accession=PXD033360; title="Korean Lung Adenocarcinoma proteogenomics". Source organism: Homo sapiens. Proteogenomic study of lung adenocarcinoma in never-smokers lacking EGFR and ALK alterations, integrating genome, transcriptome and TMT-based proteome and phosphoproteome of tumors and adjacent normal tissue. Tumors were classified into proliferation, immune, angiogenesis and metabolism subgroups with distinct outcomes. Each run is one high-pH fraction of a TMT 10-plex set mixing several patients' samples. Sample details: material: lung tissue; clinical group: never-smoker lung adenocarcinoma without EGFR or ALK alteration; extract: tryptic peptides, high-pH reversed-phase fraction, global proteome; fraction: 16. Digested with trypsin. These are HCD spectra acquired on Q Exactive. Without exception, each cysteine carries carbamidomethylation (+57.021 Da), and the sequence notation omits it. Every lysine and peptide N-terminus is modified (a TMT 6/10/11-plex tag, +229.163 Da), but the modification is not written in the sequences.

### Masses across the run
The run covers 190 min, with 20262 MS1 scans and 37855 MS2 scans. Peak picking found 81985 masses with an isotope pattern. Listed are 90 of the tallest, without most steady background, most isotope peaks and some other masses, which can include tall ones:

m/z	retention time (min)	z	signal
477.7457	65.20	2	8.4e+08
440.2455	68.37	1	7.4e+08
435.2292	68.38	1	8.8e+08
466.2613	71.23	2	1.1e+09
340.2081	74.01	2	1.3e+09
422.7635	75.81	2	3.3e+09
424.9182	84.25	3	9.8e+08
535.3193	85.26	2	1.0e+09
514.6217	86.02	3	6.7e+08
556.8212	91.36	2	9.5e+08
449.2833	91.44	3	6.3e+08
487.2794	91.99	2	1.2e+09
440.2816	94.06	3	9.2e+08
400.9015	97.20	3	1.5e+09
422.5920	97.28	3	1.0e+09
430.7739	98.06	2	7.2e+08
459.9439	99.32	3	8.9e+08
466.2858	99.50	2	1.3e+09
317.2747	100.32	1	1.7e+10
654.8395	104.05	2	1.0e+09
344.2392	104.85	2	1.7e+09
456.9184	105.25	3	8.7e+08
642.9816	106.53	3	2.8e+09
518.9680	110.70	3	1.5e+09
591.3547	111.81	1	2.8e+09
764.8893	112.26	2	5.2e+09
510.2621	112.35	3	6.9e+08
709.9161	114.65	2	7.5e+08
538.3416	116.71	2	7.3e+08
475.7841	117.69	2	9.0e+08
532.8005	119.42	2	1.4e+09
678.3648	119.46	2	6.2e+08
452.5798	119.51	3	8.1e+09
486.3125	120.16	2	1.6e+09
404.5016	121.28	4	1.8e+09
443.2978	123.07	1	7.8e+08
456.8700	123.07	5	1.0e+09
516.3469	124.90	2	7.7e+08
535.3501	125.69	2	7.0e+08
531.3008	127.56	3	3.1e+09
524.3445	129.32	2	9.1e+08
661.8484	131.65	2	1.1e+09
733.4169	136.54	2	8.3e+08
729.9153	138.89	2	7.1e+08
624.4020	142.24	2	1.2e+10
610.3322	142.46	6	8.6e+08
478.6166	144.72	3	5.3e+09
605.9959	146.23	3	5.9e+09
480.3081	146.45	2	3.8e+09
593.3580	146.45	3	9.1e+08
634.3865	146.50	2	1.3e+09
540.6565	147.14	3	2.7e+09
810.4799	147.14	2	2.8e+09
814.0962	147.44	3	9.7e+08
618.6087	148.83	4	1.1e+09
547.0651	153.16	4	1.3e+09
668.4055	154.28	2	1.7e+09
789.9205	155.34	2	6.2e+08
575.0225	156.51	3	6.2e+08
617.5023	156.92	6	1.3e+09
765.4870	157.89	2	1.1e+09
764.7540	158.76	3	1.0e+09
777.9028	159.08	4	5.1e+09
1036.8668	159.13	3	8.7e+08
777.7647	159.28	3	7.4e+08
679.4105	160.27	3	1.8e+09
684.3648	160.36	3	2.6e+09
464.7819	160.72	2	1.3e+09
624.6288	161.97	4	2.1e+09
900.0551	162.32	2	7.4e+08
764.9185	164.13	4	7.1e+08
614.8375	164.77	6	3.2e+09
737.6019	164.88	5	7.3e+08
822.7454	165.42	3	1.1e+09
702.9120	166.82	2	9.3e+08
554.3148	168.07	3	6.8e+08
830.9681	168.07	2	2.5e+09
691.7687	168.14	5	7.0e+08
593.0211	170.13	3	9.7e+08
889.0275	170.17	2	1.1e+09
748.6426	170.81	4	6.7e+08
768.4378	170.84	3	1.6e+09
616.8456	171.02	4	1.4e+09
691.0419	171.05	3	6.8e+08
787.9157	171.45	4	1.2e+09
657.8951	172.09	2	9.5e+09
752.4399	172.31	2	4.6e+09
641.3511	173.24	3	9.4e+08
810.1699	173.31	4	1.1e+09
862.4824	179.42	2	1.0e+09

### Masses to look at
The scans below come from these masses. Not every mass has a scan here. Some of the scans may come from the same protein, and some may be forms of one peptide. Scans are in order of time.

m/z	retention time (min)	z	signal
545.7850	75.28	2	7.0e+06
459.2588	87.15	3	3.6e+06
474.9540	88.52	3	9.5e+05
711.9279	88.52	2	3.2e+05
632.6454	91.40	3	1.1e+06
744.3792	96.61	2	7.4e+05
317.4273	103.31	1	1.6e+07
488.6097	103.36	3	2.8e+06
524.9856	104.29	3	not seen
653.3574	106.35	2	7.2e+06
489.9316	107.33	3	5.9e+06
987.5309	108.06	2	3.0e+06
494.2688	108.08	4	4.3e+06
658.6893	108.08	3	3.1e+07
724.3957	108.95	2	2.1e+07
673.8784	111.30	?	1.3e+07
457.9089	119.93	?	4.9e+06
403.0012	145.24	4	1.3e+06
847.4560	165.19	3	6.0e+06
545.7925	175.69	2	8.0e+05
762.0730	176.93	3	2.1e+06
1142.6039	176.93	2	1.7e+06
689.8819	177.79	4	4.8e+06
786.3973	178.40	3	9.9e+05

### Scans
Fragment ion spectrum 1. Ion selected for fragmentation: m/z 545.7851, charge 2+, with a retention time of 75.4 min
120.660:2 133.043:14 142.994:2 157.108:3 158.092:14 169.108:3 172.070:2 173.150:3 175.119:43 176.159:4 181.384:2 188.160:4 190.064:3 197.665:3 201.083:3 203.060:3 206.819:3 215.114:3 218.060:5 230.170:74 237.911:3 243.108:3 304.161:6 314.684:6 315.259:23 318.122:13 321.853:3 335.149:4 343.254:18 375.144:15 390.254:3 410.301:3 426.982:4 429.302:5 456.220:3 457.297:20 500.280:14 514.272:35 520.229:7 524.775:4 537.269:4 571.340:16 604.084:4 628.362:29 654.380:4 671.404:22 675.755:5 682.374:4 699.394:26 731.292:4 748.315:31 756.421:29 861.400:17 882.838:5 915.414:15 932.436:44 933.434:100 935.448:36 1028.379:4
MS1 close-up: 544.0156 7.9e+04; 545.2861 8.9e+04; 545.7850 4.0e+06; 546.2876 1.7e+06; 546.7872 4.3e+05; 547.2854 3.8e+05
Sequence: LNNGAGCR (confidence 0.99)
Protein: Endoplasmic reticulum-Golgi intermediate compartment protein 1 (ERGIC1, Q969X5)
Assignments: y1 = 175.119 | y2 = 335.149 | y5 = 520.229 | y7 = 748.315 | b1 = 343.254 | b2 = 457.297 | b3 = 571.340 | b4 = 628.362 | b5 = 699.394 | b6 = 756.421 | y1-H2O = 157.108 | y1-NH3 = 158.092 | y2-NH3 = 318.122 | y3-NH3 = 375.144 | y7-NH3 = 731.292 | b5-NH3 = 682.374 | a1 = 315.259 | a2 = 429.302 | a5 = 671.404 | prec-NH3++ = 537.269 | internal-NGA = 243.108 | imm C(cam) = 133.043 | tag ion = 230.170

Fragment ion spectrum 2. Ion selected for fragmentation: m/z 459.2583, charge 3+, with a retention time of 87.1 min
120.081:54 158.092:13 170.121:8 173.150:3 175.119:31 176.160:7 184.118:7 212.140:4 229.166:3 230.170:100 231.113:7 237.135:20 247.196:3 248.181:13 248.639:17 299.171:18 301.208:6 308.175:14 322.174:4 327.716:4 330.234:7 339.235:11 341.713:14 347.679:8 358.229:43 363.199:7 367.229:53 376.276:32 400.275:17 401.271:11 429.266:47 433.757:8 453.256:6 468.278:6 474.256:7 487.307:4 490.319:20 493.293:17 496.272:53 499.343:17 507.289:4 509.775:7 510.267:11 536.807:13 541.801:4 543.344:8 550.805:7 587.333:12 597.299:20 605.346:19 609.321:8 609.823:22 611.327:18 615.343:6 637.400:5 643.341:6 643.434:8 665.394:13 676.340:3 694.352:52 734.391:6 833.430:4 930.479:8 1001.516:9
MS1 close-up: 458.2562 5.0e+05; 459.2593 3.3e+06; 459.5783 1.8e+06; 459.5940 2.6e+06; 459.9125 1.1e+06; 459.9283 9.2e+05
Sequence: QAPRPSFSTR (confidence 0.99)
Protein: Synaptopodin (SYNPO, Q8N3V7)
Assignments: y1 = 175.119 | y3 = 363.199 | y4 = 510.267 | y5 = 597.299 | y6 = 694.352 | y6++ = 347.679 | y8++ = 474.256 | y9++ = 509.775 | b1 = 358.229 | b2 = 429.266 | b4++ = 341.713 | b6++ = 433.757 | b7++ = 507.289 | b8++ = 550.805 | y1-NH3 = 158.092 | y6-H2O = 676.340 | y7-NH3 = 833.430 | y8-NH3 = 930.479 | y9-NH3 = 1001.516 | b4-NH3 = 665.394 | b8-H2O++ = 541.801 | a1 = 330.234 | a2 = 401.271 | prec-H2O+++ = 453.256 | imm F = 120.081 | tag ion = 230.170

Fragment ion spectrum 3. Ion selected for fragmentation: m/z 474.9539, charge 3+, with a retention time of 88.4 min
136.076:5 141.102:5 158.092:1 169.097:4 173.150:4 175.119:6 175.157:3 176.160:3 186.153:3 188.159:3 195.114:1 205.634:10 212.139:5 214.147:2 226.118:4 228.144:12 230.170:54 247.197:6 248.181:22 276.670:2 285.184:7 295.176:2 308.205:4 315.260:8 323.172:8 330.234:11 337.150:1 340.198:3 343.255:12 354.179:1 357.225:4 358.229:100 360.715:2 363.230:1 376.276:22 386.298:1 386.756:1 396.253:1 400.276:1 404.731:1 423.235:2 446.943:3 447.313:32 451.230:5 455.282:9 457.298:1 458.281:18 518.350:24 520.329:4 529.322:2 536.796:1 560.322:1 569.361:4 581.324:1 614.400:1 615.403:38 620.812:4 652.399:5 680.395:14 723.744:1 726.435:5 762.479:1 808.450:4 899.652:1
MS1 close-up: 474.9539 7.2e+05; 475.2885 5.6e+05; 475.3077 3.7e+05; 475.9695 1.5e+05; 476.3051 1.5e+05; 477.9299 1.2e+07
Sequence: QPPQQPAAK (confidence 0.99)
Protein: Coiled-coil domain-containing protein 86 (CCDC86, Q9H6F5)
Assignments: y1 = 376.276 | y2 = 447.313 | y3 = 518.350 | y4 = 615.403 | y4++ = 308.205 | b1 = 358.229 | b2 = 455.282 | b4 = 680.395 | b5 = 808.450 | y5-NH3 = 726.435 | a1 = 330.234 | a4 = 652.399 | internal-PA-CO = 141.102 | internal-PA = 169.097 | internal-PP = 195.114 | internal-PQ = 226.118 | internal-PPQ = 323.172 | internal-PQQ = 354.179 | internal-PPQQ = 451.230 | tag ion = 230.170

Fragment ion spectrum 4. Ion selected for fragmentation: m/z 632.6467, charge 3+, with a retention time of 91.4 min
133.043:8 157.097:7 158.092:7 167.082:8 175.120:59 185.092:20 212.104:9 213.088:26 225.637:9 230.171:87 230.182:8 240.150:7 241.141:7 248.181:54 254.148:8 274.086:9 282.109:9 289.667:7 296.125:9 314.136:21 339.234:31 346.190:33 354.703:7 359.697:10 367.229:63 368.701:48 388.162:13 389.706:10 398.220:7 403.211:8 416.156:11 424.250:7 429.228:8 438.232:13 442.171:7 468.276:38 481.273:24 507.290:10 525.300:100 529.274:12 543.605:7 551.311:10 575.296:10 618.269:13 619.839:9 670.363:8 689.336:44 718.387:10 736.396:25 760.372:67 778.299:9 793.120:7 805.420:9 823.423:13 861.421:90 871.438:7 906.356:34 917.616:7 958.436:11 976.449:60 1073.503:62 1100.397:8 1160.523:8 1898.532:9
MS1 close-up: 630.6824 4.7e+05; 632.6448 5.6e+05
Sequence: HTGPNSPDTAND(-h2o)GFVR (confidence 0.85)
Protein: Heterogeneous nuclear ribonucleoprotein H (HNRNPH1, P31943) (or a close relative)
Assignments: y1 = 175.120 | y5 = 575.296 | y6 = 689.336 | y7 = 760.372 | y8 = 861.421 | y9 = 976.449 | y10 = 1073.503 | y11 = 1160.523 | b1 = 367.229 | b2 = 468.276 | b3 = 525.300 | b5 = 736.396 | b5++ = 368.701 | b6 = 823.423 | y1-NH3 = 158.092 | y9-H2O = 958.436 | b2-H2O++ = 225.637 | b3-H2O = 507.290 | b3-H2O++ = 254.148 | b5-H2O = 718.387 | b5-H2O++ = 359.697 | b6-H2O = 805.420 | b6-H2O++ = 403.211 | a1 = 339.234 | internal-SP-CO = 157.097 | internal-SP-H2O = 167.082 | internal-SP = 185.092 | internal-PN = 212.104 | internal-PD = 213.088 | internal-PDT-H2O = 296.125 | internal-PDT = 314.136 | internal-ND(-h2o)GF = 416.156 | tag ion = 230.171

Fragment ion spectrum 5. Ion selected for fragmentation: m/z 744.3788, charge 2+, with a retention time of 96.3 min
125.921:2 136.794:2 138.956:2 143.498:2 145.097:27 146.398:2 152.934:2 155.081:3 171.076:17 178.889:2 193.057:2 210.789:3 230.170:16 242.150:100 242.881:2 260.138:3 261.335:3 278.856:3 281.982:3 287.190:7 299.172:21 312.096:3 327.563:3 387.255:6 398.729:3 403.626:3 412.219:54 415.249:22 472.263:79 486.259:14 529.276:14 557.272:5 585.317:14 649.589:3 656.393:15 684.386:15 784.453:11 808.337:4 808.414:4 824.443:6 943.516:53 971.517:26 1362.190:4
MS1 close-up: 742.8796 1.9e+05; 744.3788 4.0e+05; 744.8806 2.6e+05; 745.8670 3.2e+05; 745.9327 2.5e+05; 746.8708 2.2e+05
Sequence: none found

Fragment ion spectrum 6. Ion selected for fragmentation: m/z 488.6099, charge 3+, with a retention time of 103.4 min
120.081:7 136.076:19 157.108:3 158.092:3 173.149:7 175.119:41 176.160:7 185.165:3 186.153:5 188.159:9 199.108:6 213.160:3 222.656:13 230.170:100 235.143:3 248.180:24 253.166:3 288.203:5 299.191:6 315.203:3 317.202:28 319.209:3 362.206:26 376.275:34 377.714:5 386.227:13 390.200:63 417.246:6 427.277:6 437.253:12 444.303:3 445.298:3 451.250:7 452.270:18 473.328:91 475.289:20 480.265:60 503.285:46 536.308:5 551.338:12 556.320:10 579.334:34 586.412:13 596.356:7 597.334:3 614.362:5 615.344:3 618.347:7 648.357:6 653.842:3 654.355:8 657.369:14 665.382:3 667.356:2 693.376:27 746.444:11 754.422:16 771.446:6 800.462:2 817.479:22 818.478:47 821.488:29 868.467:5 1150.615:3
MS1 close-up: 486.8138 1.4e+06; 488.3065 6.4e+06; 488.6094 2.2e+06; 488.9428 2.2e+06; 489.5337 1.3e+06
Sequence: SYVNPTELRR (confidence 0.99)
Protein: Ral GTPase-activating protein subunit beta (RALGAPB, Q86X10)
Assignments: y1 = 175.119 | y3 = 444.303 | y3++ = 222.656 | y6 = 771.446 | y6++ = 386.227 | b1 = 317.202 | b2 = 480.265 | b3 = 579.334 | b4 = 693.376 | y1-H2O = 157.108 | y1-NH3 = 158.092 | y3-NH3 = 427.277 | y4-NH3 = 556.320 | y5-NH3 = 657.369 | y6-NH3 = 754.422 | y6-NH3++ = 377.714 | y7-NH3 = 868.467 | a2 = 452.270 | a3 = 551.338 | a4 = 665.382 | internal-PTELR = 597.334 | imm Y = 136.076 | tag ion = 230.170

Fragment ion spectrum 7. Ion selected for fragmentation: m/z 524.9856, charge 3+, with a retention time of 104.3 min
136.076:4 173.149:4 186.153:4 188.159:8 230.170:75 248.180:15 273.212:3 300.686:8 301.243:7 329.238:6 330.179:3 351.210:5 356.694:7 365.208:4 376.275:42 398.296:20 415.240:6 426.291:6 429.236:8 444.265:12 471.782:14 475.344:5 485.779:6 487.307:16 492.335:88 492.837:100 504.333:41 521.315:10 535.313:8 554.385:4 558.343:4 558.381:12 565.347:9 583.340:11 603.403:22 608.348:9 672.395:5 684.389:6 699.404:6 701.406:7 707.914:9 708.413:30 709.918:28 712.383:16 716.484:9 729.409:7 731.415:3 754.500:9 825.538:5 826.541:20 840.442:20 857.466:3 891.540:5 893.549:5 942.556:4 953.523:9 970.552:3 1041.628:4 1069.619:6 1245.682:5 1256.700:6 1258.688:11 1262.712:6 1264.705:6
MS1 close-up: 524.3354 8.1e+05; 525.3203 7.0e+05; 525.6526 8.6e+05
Sequence: VDREQLVQK (confidence 0.99)
Protein: 14-3-3 protein gamma (YWHAG, P61981)
Assignments: y1 = 376.275 | y2 = 504.333 | y3 = 603.403 | y4 = 716.484 | y7++ = 565.347 | b1 = 329.238 | b2 = 444.265 | b3++ = 300.686 | b4 = 729.409 | b4++ = 365.208 | b5 = 857.466 | b5++ = 429.236 | b6 = 970.552 | b6++ = 485.779 | b7 = 1069.619 | b7++ = 535.313 | b3-NH3 = 583.340 | b4-NH3 = 712.383 | b4-NH3++ = 356.694 | b5-NH3 = 840.442 | b6-NH3 = 953.523 | a1 = 301.243 | a6 = 942.556 | a7 = 1041.628 | tag ion = 230.170

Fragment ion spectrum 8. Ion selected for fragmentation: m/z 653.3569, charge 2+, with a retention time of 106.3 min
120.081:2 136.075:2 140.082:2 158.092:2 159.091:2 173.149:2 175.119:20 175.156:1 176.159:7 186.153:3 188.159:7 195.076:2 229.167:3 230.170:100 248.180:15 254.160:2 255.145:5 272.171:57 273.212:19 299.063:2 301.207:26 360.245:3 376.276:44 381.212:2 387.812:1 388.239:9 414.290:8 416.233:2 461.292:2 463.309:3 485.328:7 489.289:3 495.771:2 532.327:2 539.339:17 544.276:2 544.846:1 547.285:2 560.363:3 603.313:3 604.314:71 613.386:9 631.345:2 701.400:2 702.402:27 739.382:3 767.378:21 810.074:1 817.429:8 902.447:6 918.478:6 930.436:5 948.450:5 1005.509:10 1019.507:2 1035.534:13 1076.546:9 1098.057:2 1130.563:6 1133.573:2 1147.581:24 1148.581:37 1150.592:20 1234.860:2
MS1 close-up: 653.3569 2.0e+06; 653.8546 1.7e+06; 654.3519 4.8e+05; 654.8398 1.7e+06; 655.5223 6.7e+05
Sequence: ASTDYYK (confidence 0.99)
Protein: Pyruvate dehydrogenase E1 component subunit alpha, somatic form, mitochondrial (PDHA1, P08559)
Assignments: y1 = 376.276 | y2 = 539.339 | y3 = 702.402 | y4 = 817.429 | y5 = 918.478 | y6 = 1005.509 | b1 = 301.207 | b2 = 388.239 | b3 = 489.289 | b4 = 604.314 | b5 = 767.378 | b6 = 930.436 | a1 = 273.212 | a2 = 360.245 | a3 = 461.292 | a5 = 739.382 | a6 = 902.447 | imm Y = 136.075 | tag ion = 230.170

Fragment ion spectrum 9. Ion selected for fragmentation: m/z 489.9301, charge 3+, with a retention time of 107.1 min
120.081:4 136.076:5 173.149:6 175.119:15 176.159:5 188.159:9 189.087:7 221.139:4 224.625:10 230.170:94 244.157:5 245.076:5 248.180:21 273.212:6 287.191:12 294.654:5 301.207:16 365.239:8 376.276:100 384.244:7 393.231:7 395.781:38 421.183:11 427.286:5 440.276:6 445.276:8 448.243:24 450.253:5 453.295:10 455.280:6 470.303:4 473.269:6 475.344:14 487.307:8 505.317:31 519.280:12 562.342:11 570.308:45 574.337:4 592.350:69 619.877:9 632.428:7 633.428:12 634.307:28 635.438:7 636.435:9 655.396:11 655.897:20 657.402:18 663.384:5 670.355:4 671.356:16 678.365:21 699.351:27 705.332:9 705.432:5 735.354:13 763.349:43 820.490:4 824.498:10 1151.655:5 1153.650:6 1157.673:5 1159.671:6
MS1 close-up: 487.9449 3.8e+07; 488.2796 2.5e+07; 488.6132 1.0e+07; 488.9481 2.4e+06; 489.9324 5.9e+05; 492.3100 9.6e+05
Sequence: AM(ox)ADELSEK (confidence 0.99)
Protein: Caveolin-1 (CAV1, Q03135)
Assignments: y1 = 376.276 | y2 = 505.317 | y3 = 592.350 | y4 = 705.432 | b1 = 301.207 | b2 = 448.243 | b3 = 519.280 | b4 = 634.307 | b5 = 763.349 | y2-H2O = 487.307 | y2-H2O++ = 244.157 | y3-H2O = 574.337 | b2-CH4SO = 384.244 | b3-CH4SO = 455.280 | b4-CH4SO = 570.308 | b5-CH4SO = 699.351 | a1 = 273.212 | a5 = 735.354 | tag ion = 230.170

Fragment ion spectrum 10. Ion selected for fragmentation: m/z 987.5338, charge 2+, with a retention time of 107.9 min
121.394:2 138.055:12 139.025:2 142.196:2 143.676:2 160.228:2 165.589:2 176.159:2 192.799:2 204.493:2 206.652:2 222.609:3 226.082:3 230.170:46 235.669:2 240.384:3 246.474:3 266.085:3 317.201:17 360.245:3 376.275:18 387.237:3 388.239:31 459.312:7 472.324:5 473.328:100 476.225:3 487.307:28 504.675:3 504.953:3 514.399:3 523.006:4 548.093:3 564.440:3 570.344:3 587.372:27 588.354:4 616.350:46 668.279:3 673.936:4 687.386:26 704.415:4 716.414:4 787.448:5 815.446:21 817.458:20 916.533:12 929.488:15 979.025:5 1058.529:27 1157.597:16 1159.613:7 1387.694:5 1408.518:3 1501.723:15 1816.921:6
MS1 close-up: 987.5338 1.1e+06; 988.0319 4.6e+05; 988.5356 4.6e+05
Sequence: SAVEAQNEVTENPK (confidence 0.99)
Protein: Leucine-rich repeat flightless-interacting protein 1 (LRRFIP1, Q32MZ4)
Assignments: y1 = 376.275 | y2 = 473.328 | y3 = 587.372 | y4 = 716.414 | y5 = 817.458 | y6 = 916.533 | y8 = 1159.613 | b1 = 317.201 | b2 = 388.239 | b3 = 487.307 | b4 = 616.350 | b5 = 687.386 | b6 = 815.446 | b7 = 929.488 | b8 = 1058.529 | b9 = 1157.597 | b11 = 1387.694 | b12 = 1501.723 | y3-NH3 = 570.344 | a2 = 360.245 | a3 = 459.312 | a4 = 588.354 | a6 = 787.448 | prec-NH3++ = 979.025 | tag ion = 230.170

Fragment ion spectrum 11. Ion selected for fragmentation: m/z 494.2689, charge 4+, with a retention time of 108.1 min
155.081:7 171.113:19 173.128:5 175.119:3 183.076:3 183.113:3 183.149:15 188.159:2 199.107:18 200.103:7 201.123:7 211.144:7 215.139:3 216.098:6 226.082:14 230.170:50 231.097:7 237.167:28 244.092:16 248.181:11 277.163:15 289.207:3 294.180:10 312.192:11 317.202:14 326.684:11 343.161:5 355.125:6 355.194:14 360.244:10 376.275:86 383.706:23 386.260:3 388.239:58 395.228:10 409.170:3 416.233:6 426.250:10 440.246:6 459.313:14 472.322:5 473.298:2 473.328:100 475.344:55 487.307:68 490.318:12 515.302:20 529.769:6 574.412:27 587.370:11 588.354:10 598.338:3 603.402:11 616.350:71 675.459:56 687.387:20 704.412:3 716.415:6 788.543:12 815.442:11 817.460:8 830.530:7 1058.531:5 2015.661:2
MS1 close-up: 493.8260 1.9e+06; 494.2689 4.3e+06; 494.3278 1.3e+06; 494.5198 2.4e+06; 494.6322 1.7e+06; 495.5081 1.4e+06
Same neutral mass as scan 10, in a different charge state and at about the same time. The peaks in common include that scan's b5, b6, b8, y1, y2, y3, y4 and y5.
Sequence: SAVEAQNEVTENPK (confidence 0.99)
Protein: Leucine-rich repeat flightless-interacting protein 1 (LRRFIP1, Q32MZ4)
Assignments: y1 = 376.275 | y2 = 473.328 | y2++ = 237.167 | y3 = 587.370 | y4 = 716.415 | y5 = 817.460 | b1 = 317.202 | b2 = 388.239 | b3 = 487.307 | b4 = 616.350 | b5 = 687.387 | b6 = 815.442 | b8 = 1058.531 | b4-H2O = 598.338 | a1 = 289.207 | a2 = 360.244 | a3 = 459.313 | a4 = 588.354 | internal-AV = 171.113 | internal-VT-CO = 173.128 | internal-VT-H2O = 183.113 | internal-AQ = 200.103 | internal-VT = 201.123 | internal-NE-CO = 216.098 | internal-NE-H2O = 226.082 | internal-TE = 231.097 | internal-NE = 244.092 | internal-NEV = 343.161 | tag ion = 230.170

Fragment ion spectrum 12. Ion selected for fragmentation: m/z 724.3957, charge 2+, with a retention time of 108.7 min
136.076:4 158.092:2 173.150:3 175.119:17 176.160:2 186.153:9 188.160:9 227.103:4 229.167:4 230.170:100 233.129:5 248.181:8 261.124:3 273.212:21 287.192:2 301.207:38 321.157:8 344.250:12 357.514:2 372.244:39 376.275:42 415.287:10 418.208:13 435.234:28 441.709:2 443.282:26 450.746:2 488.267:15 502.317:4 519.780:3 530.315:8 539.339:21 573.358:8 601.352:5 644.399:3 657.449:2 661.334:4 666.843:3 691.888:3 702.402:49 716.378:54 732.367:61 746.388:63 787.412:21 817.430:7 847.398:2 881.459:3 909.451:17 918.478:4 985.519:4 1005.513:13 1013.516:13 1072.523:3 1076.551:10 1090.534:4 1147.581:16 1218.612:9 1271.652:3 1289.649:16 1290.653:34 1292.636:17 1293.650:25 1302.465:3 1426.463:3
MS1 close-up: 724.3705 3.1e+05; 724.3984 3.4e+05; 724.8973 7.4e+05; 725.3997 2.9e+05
Against scan 8, this peptide measures about 142.08 Da heavier. Shared peaks include scan 8's b1, y1, y2, y3, y4, y5 and y6. Shifted by that mass: scan 8's b2 to 530.315 (b4 here), b4 to 746.388 (b6 here), b5 to 909.451 (b7 here), b6 to 1072.523 (b8 here).
Sequence: AAASTDYYK (confidence 0.99)
Protein: Pyruvate dehydrogenase E1 component subunit alpha, somatic form, mitochondrial (PDHA1, P08559)
Assignments: y1 = 376.275 | y2 = 539.339 | y3 = 702.402 | y4 = 817.430 | y5 = 918.478 | y6 = 1005.513 | y7 = 1076.551 | y8 = 1147.581 | b1 = 301.207 | b2 = 372.244 | b3 = 443.282 | b4 = 530.315 | b6 = 746.388 | b7 = 909.451 | b8 = 1072.523 | a1 = 273.212 | a2 = 344.250 | a3 = 415.287 | a4 = 502.317 | a7 = 881.459 | imm Y = 136.076 | tag ion = 230.170

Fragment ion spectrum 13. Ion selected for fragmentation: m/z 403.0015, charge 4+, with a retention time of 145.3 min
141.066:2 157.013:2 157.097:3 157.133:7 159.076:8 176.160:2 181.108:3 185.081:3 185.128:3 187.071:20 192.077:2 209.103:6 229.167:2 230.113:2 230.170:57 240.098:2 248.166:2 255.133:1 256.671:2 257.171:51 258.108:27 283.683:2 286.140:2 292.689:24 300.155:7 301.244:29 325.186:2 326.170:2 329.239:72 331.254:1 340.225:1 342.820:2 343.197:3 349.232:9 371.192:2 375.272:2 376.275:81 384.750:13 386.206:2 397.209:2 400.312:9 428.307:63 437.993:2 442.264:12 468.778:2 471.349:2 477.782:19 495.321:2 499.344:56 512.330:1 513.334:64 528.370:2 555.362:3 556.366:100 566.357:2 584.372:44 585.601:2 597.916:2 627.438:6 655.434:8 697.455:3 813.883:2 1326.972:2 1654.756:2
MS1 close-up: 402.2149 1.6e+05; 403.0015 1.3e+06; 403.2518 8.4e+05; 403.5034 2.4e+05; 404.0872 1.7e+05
Sequence: ALGSLPSGLAHK (confidence 0.90)
Protein: Zinc finger protein 648 (ZNF648, Q5T619)
Assignments: y1 = 376.275 | y2 = 513.334 | y2++ = 257.171 | y3 = 584.372 | y3++ = 292.689 | y4 = 697.455 | y4++ = 349.232 | y2-H2O = 495.321 | y3-H2O = 566.357 | tag ion = 230.170

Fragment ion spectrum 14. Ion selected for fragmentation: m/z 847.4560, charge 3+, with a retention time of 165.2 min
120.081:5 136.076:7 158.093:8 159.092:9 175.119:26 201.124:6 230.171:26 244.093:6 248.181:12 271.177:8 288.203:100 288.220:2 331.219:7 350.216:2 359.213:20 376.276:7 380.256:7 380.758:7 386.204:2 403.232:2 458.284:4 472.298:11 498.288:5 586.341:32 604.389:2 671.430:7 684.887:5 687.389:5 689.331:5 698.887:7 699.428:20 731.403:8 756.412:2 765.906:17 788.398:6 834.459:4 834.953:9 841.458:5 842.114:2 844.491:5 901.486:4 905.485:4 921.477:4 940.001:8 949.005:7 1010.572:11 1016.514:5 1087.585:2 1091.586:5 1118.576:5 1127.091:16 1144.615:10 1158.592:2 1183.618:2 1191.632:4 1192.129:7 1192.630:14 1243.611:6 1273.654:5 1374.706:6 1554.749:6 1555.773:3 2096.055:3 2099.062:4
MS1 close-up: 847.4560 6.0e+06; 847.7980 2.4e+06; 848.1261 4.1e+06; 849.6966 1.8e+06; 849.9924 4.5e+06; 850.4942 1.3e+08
Sequence: ELNLPVDRTEGGWISLQDLR (confidence 0.90)
Protein: DNA polymerase subunit gamma-1 (POLG, P54098)
Assignments: y1 = 175.119 | y2 = 288.203 | y3 = 403.232 | y6 = 731.403 | y7 = 844.491 | y9 = 1087.585 | y10 = 1144.615 | y11 = 1273.654 | y12 = 1374.706 | y13++ = 765.906 | y16++ = 921.477 | y19++ = 1091.586 | b1 = 359.213 | b2 = 472.298 | b3 = 586.341 | b4 = 699.428 | b7 = 1010.572 | b10++ = 698.887 | b14++ = 905.485 | b15++ = 949.005 | b18++ = 1127.091 | y1-NH3 = 158.093 | y2-NH3 = 271.177 | y3-NH3 = 386.204 | b15-H2O++ = 940.001 | b18-NH3++ = 1118.576 | a1 = 331.219 | a4 = 671.430 | prec-H2O+++ = 841.458 | internal-IS = 201.124 | internal-QD = 244.093 | imm W = 159.092 | tag ion = 230.171

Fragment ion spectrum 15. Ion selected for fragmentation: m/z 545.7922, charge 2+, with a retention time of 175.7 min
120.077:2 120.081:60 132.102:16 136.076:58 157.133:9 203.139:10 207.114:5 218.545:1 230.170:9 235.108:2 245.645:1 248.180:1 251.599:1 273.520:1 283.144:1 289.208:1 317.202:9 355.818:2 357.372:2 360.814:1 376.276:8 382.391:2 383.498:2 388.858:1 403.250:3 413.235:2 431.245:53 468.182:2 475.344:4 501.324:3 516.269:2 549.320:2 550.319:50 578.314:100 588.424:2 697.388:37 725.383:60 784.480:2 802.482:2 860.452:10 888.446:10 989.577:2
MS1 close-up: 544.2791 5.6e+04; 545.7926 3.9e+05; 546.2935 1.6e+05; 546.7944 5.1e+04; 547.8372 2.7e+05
Sequence: SNFFYAI (confidence 0.98)
Protein: Structural maintenance of chromosomes protein 3 (SMC3, Q9UQE7) (or a close relative)
Assignments: y1 = 132.102 | y2 = 203.139 | b1 = 317.202 | b2 = 431.245 | b3 = 578.314 | b4 = 725.383 | b5 = 888.446 | b2-H2O = 413.235 | a1 = 289.208 | a2 = 403.250 | a3 = 550.319 | a4 = 697.388 | a5 = 860.452 | internal-YA-CO = 207.114 | internal-YA = 235.108 | imm F = 120.081 | imm Y = 136.076 | tag ion = 230.170

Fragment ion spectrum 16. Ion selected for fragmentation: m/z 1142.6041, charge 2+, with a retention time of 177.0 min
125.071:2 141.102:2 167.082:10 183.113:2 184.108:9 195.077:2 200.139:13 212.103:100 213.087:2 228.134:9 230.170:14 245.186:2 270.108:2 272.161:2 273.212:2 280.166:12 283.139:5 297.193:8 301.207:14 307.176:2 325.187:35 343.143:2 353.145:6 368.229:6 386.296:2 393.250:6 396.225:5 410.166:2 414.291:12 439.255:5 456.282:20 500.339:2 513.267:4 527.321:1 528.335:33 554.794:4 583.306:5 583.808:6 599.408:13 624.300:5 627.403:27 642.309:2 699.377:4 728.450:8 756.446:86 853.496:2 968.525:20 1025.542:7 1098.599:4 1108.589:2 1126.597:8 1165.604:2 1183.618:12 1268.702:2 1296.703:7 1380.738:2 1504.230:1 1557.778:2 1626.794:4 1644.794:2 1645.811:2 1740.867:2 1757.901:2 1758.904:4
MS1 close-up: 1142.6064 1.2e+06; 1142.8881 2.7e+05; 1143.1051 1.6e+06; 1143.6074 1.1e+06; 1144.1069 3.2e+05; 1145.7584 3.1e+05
Sequence: ALNVEPDGTGLTCSLAPNII (confidence 0.99)
Protein: Peroxiredoxin-5, mitochondrial (PRDX5, P30044)
Assignments: y2 = 245.186 | y4 = 456.282 | y5 = 527.321 | b1 = 301.207 | b2 = 414.291 | b3 = 528.335 | b4 = 627.403 | b5 = 756.446 | b6 = 853.496 | b7 = 968.525 | b8 = 1025.542 | b9 = 1126.597 | b10 = 1183.618 | b11 = 1296.703 | b13 = 1557.778 | b15 = 1757.901 | y4-NH3 = 439.255 | b9-H2O = 1108.589 | b10-H2O = 1165.604 | b14-H2O = 1626.794 | b15-NH3 = 1740.867 | a1 = 273.212 | a2 = 386.296 | a3 = 500.339 | a4 = 599.408 | a5 = 728.450 | a9 = 1098.599 | a11 = 1268.702 | internal-PN-CO = 184.108 | internal-LN-CO = 200.139 | internal-PN = 212.103 | internal-PD = 213.087 | internal-LN = 228.134 | internal-PDG = 270.108 | internal-TGL = 272.161 | internal-APN = 283.139 | internal-PNI = 325.187 | internal-LAPN = 396.225 | tag ion = 230.170

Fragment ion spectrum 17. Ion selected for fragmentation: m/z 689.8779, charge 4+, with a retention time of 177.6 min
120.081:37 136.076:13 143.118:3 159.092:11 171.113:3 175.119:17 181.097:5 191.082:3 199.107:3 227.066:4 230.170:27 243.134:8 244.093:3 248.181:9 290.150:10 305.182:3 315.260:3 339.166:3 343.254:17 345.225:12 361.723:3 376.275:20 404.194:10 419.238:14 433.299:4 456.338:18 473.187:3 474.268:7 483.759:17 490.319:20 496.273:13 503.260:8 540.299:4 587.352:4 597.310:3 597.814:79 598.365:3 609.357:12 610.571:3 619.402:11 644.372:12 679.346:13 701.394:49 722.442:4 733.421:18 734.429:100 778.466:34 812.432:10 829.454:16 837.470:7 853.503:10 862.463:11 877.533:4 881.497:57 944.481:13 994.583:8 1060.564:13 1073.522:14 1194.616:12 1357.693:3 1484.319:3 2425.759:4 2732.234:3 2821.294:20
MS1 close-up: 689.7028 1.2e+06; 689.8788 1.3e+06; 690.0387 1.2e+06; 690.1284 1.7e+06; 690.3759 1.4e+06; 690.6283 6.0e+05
Sequence: EHLIDELDYILLPTEGWNK (confidence 0.99)
Protein: Ubiquitin carboxyl-terminal hydrolase 15 (USP15, Q9Y4E8)
Assignments: y1 = 376.275 | y2 = 490.319 | y4 = 733.421 | y5 = 862.463 | y7 = 1060.564 | b2 = 496.273 | b3 = 609.357 | b3++ = 305.182 | b4 = 722.442 | b4++ = 361.723 | b5 = 837.470 | b5++ = 419.238 | b6++ = 483.759 | b7++ = 540.299 | b8 = 1194.616 | b8++ = 597.814 | b9 = 1357.693 | b9++ = 679.346 | internal-DELD = 473.187 | imm Y = 136.076 | imm W = 159.092 | tag ion = 230.170
Further peaks fit a co-eluting peptide: LIYDFIEDQGGLEAVR/3 at m/z 689.71, with y1 = 175.119 | y3 = 345.225 | b2 = 456.338 | y4 = 474.268 | y5 = 587.352 | b3 = 619.402 | y6 = 644.372 | y7 = 701.394 | b4 = 734.429 | y8 = 829.454 | b5 = 881.497 | y9 = 944.481 | b6 = 994.583 | y10 = 1073.522

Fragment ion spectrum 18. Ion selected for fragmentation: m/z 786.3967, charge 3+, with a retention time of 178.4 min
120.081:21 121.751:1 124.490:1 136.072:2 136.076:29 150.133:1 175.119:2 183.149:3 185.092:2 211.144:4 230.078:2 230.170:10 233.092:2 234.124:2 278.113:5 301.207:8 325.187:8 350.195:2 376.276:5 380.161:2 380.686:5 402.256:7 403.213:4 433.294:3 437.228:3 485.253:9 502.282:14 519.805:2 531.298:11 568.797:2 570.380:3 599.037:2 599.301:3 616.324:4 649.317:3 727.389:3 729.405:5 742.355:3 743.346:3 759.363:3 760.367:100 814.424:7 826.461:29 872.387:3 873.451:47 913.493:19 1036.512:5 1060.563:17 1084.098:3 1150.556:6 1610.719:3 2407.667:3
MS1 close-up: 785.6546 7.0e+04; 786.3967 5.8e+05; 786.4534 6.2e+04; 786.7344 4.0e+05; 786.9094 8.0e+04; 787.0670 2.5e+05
Sequence: ATENDIYNFFSPLNPMRV (confidence 0.99)
Protein: Heterogeneous nuclear ribonucleoprotein H2 (HNRNPH2, P55795)
Assignments: y4 = 502.282 | y5 = 616.324 | y6 = 729.405 | y7 = 826.461 | y8 = 913.493 | y9 = 1060.563 | b1 = 301.207 | b2 = 402.256 | b3 = 531.298 | b5 = 760.367 | b6 = 873.451 | b7 = 1036.512 | b8 = 1150.556 | y4-NH3 = 485.253 | y5-NH3 = 599.301 | b5-H2O = 742.355 | b5-NH3 = 743.346 | internal-PL-CO = 183.149 | internal-SP = 185.092 | internal-PL = 211.144 | internal-ND = 230.078 | internal-YN = 278.113 | internal-PLN = 325.187 | imm F = 120.081 | imm Y = 136.076 | tag ion = 230.170

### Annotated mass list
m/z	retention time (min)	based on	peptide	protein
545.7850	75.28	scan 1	LNNGAGCR	ERGIC1
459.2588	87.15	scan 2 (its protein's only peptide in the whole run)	QAPRPSFSTR	SYNPO (rests on one peptide)
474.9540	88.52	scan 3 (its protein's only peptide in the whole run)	QPPQQPAAK	CCDC86 (rests on one peptide)
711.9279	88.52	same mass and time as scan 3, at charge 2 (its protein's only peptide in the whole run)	QPPQQPAAK	CCDC86 (rests on one peptide)
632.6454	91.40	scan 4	HTGPNSPDTAND(-h2o)GFVR	HNRNPH1 (or a close relative)
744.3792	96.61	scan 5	no label	-
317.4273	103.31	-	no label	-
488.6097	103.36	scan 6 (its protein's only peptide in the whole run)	SYVNPTELRR	RALGAPB (rests on one peptide)
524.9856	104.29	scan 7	VDREQLVQK	YWHAG
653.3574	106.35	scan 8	ASTDYYK	PDHA1
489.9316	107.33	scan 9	AM(ox)ADELSEK	CAV1
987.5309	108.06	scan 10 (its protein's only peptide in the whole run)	SAVEAQNEVTENPK	LRRFIP1 (rests on one peptide)
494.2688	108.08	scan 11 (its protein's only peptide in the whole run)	SAVEAQNEVTENPK	LRRFIP1 (rests on one peptide)
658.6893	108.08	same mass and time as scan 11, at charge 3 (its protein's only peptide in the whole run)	SAVEAQNEVTENPK	LRRFIP1 (rests on one peptide)
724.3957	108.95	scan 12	AAASTDYYK	PDHA1
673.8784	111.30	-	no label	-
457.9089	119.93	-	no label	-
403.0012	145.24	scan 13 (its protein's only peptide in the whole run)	ALGSLPSGLAHK	ZNF648 (rests on one peptide)
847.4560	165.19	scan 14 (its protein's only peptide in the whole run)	ELNLPVDRTEGGWISLQDLR	POLG (rests on one peptide)
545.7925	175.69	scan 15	SNFFYAI	SMC3 (or a close relative)
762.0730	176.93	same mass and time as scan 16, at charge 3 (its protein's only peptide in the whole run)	ALNVEPDGTGLTCSLAPNII	PRDX5 (rests on one peptide)
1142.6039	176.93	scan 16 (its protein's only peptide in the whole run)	ALNVEPDGTGLTCSLAPNII	PRDX5 (rests on one peptide)
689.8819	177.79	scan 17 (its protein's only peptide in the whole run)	EHLIDELDYILLPTEGWNK	USP15 (rests on one peptide)
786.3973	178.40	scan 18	ATENDIYNFFSPLNPMRV	HNRNPH2

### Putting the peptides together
- Scans 8 and 12: 2 peptides of Pyruvate dehydrogenase E1 component subunit alpha, somatic form, mitochondrial (PDHA1, P08559). These scans cover residues 236-244 of its 390 residues.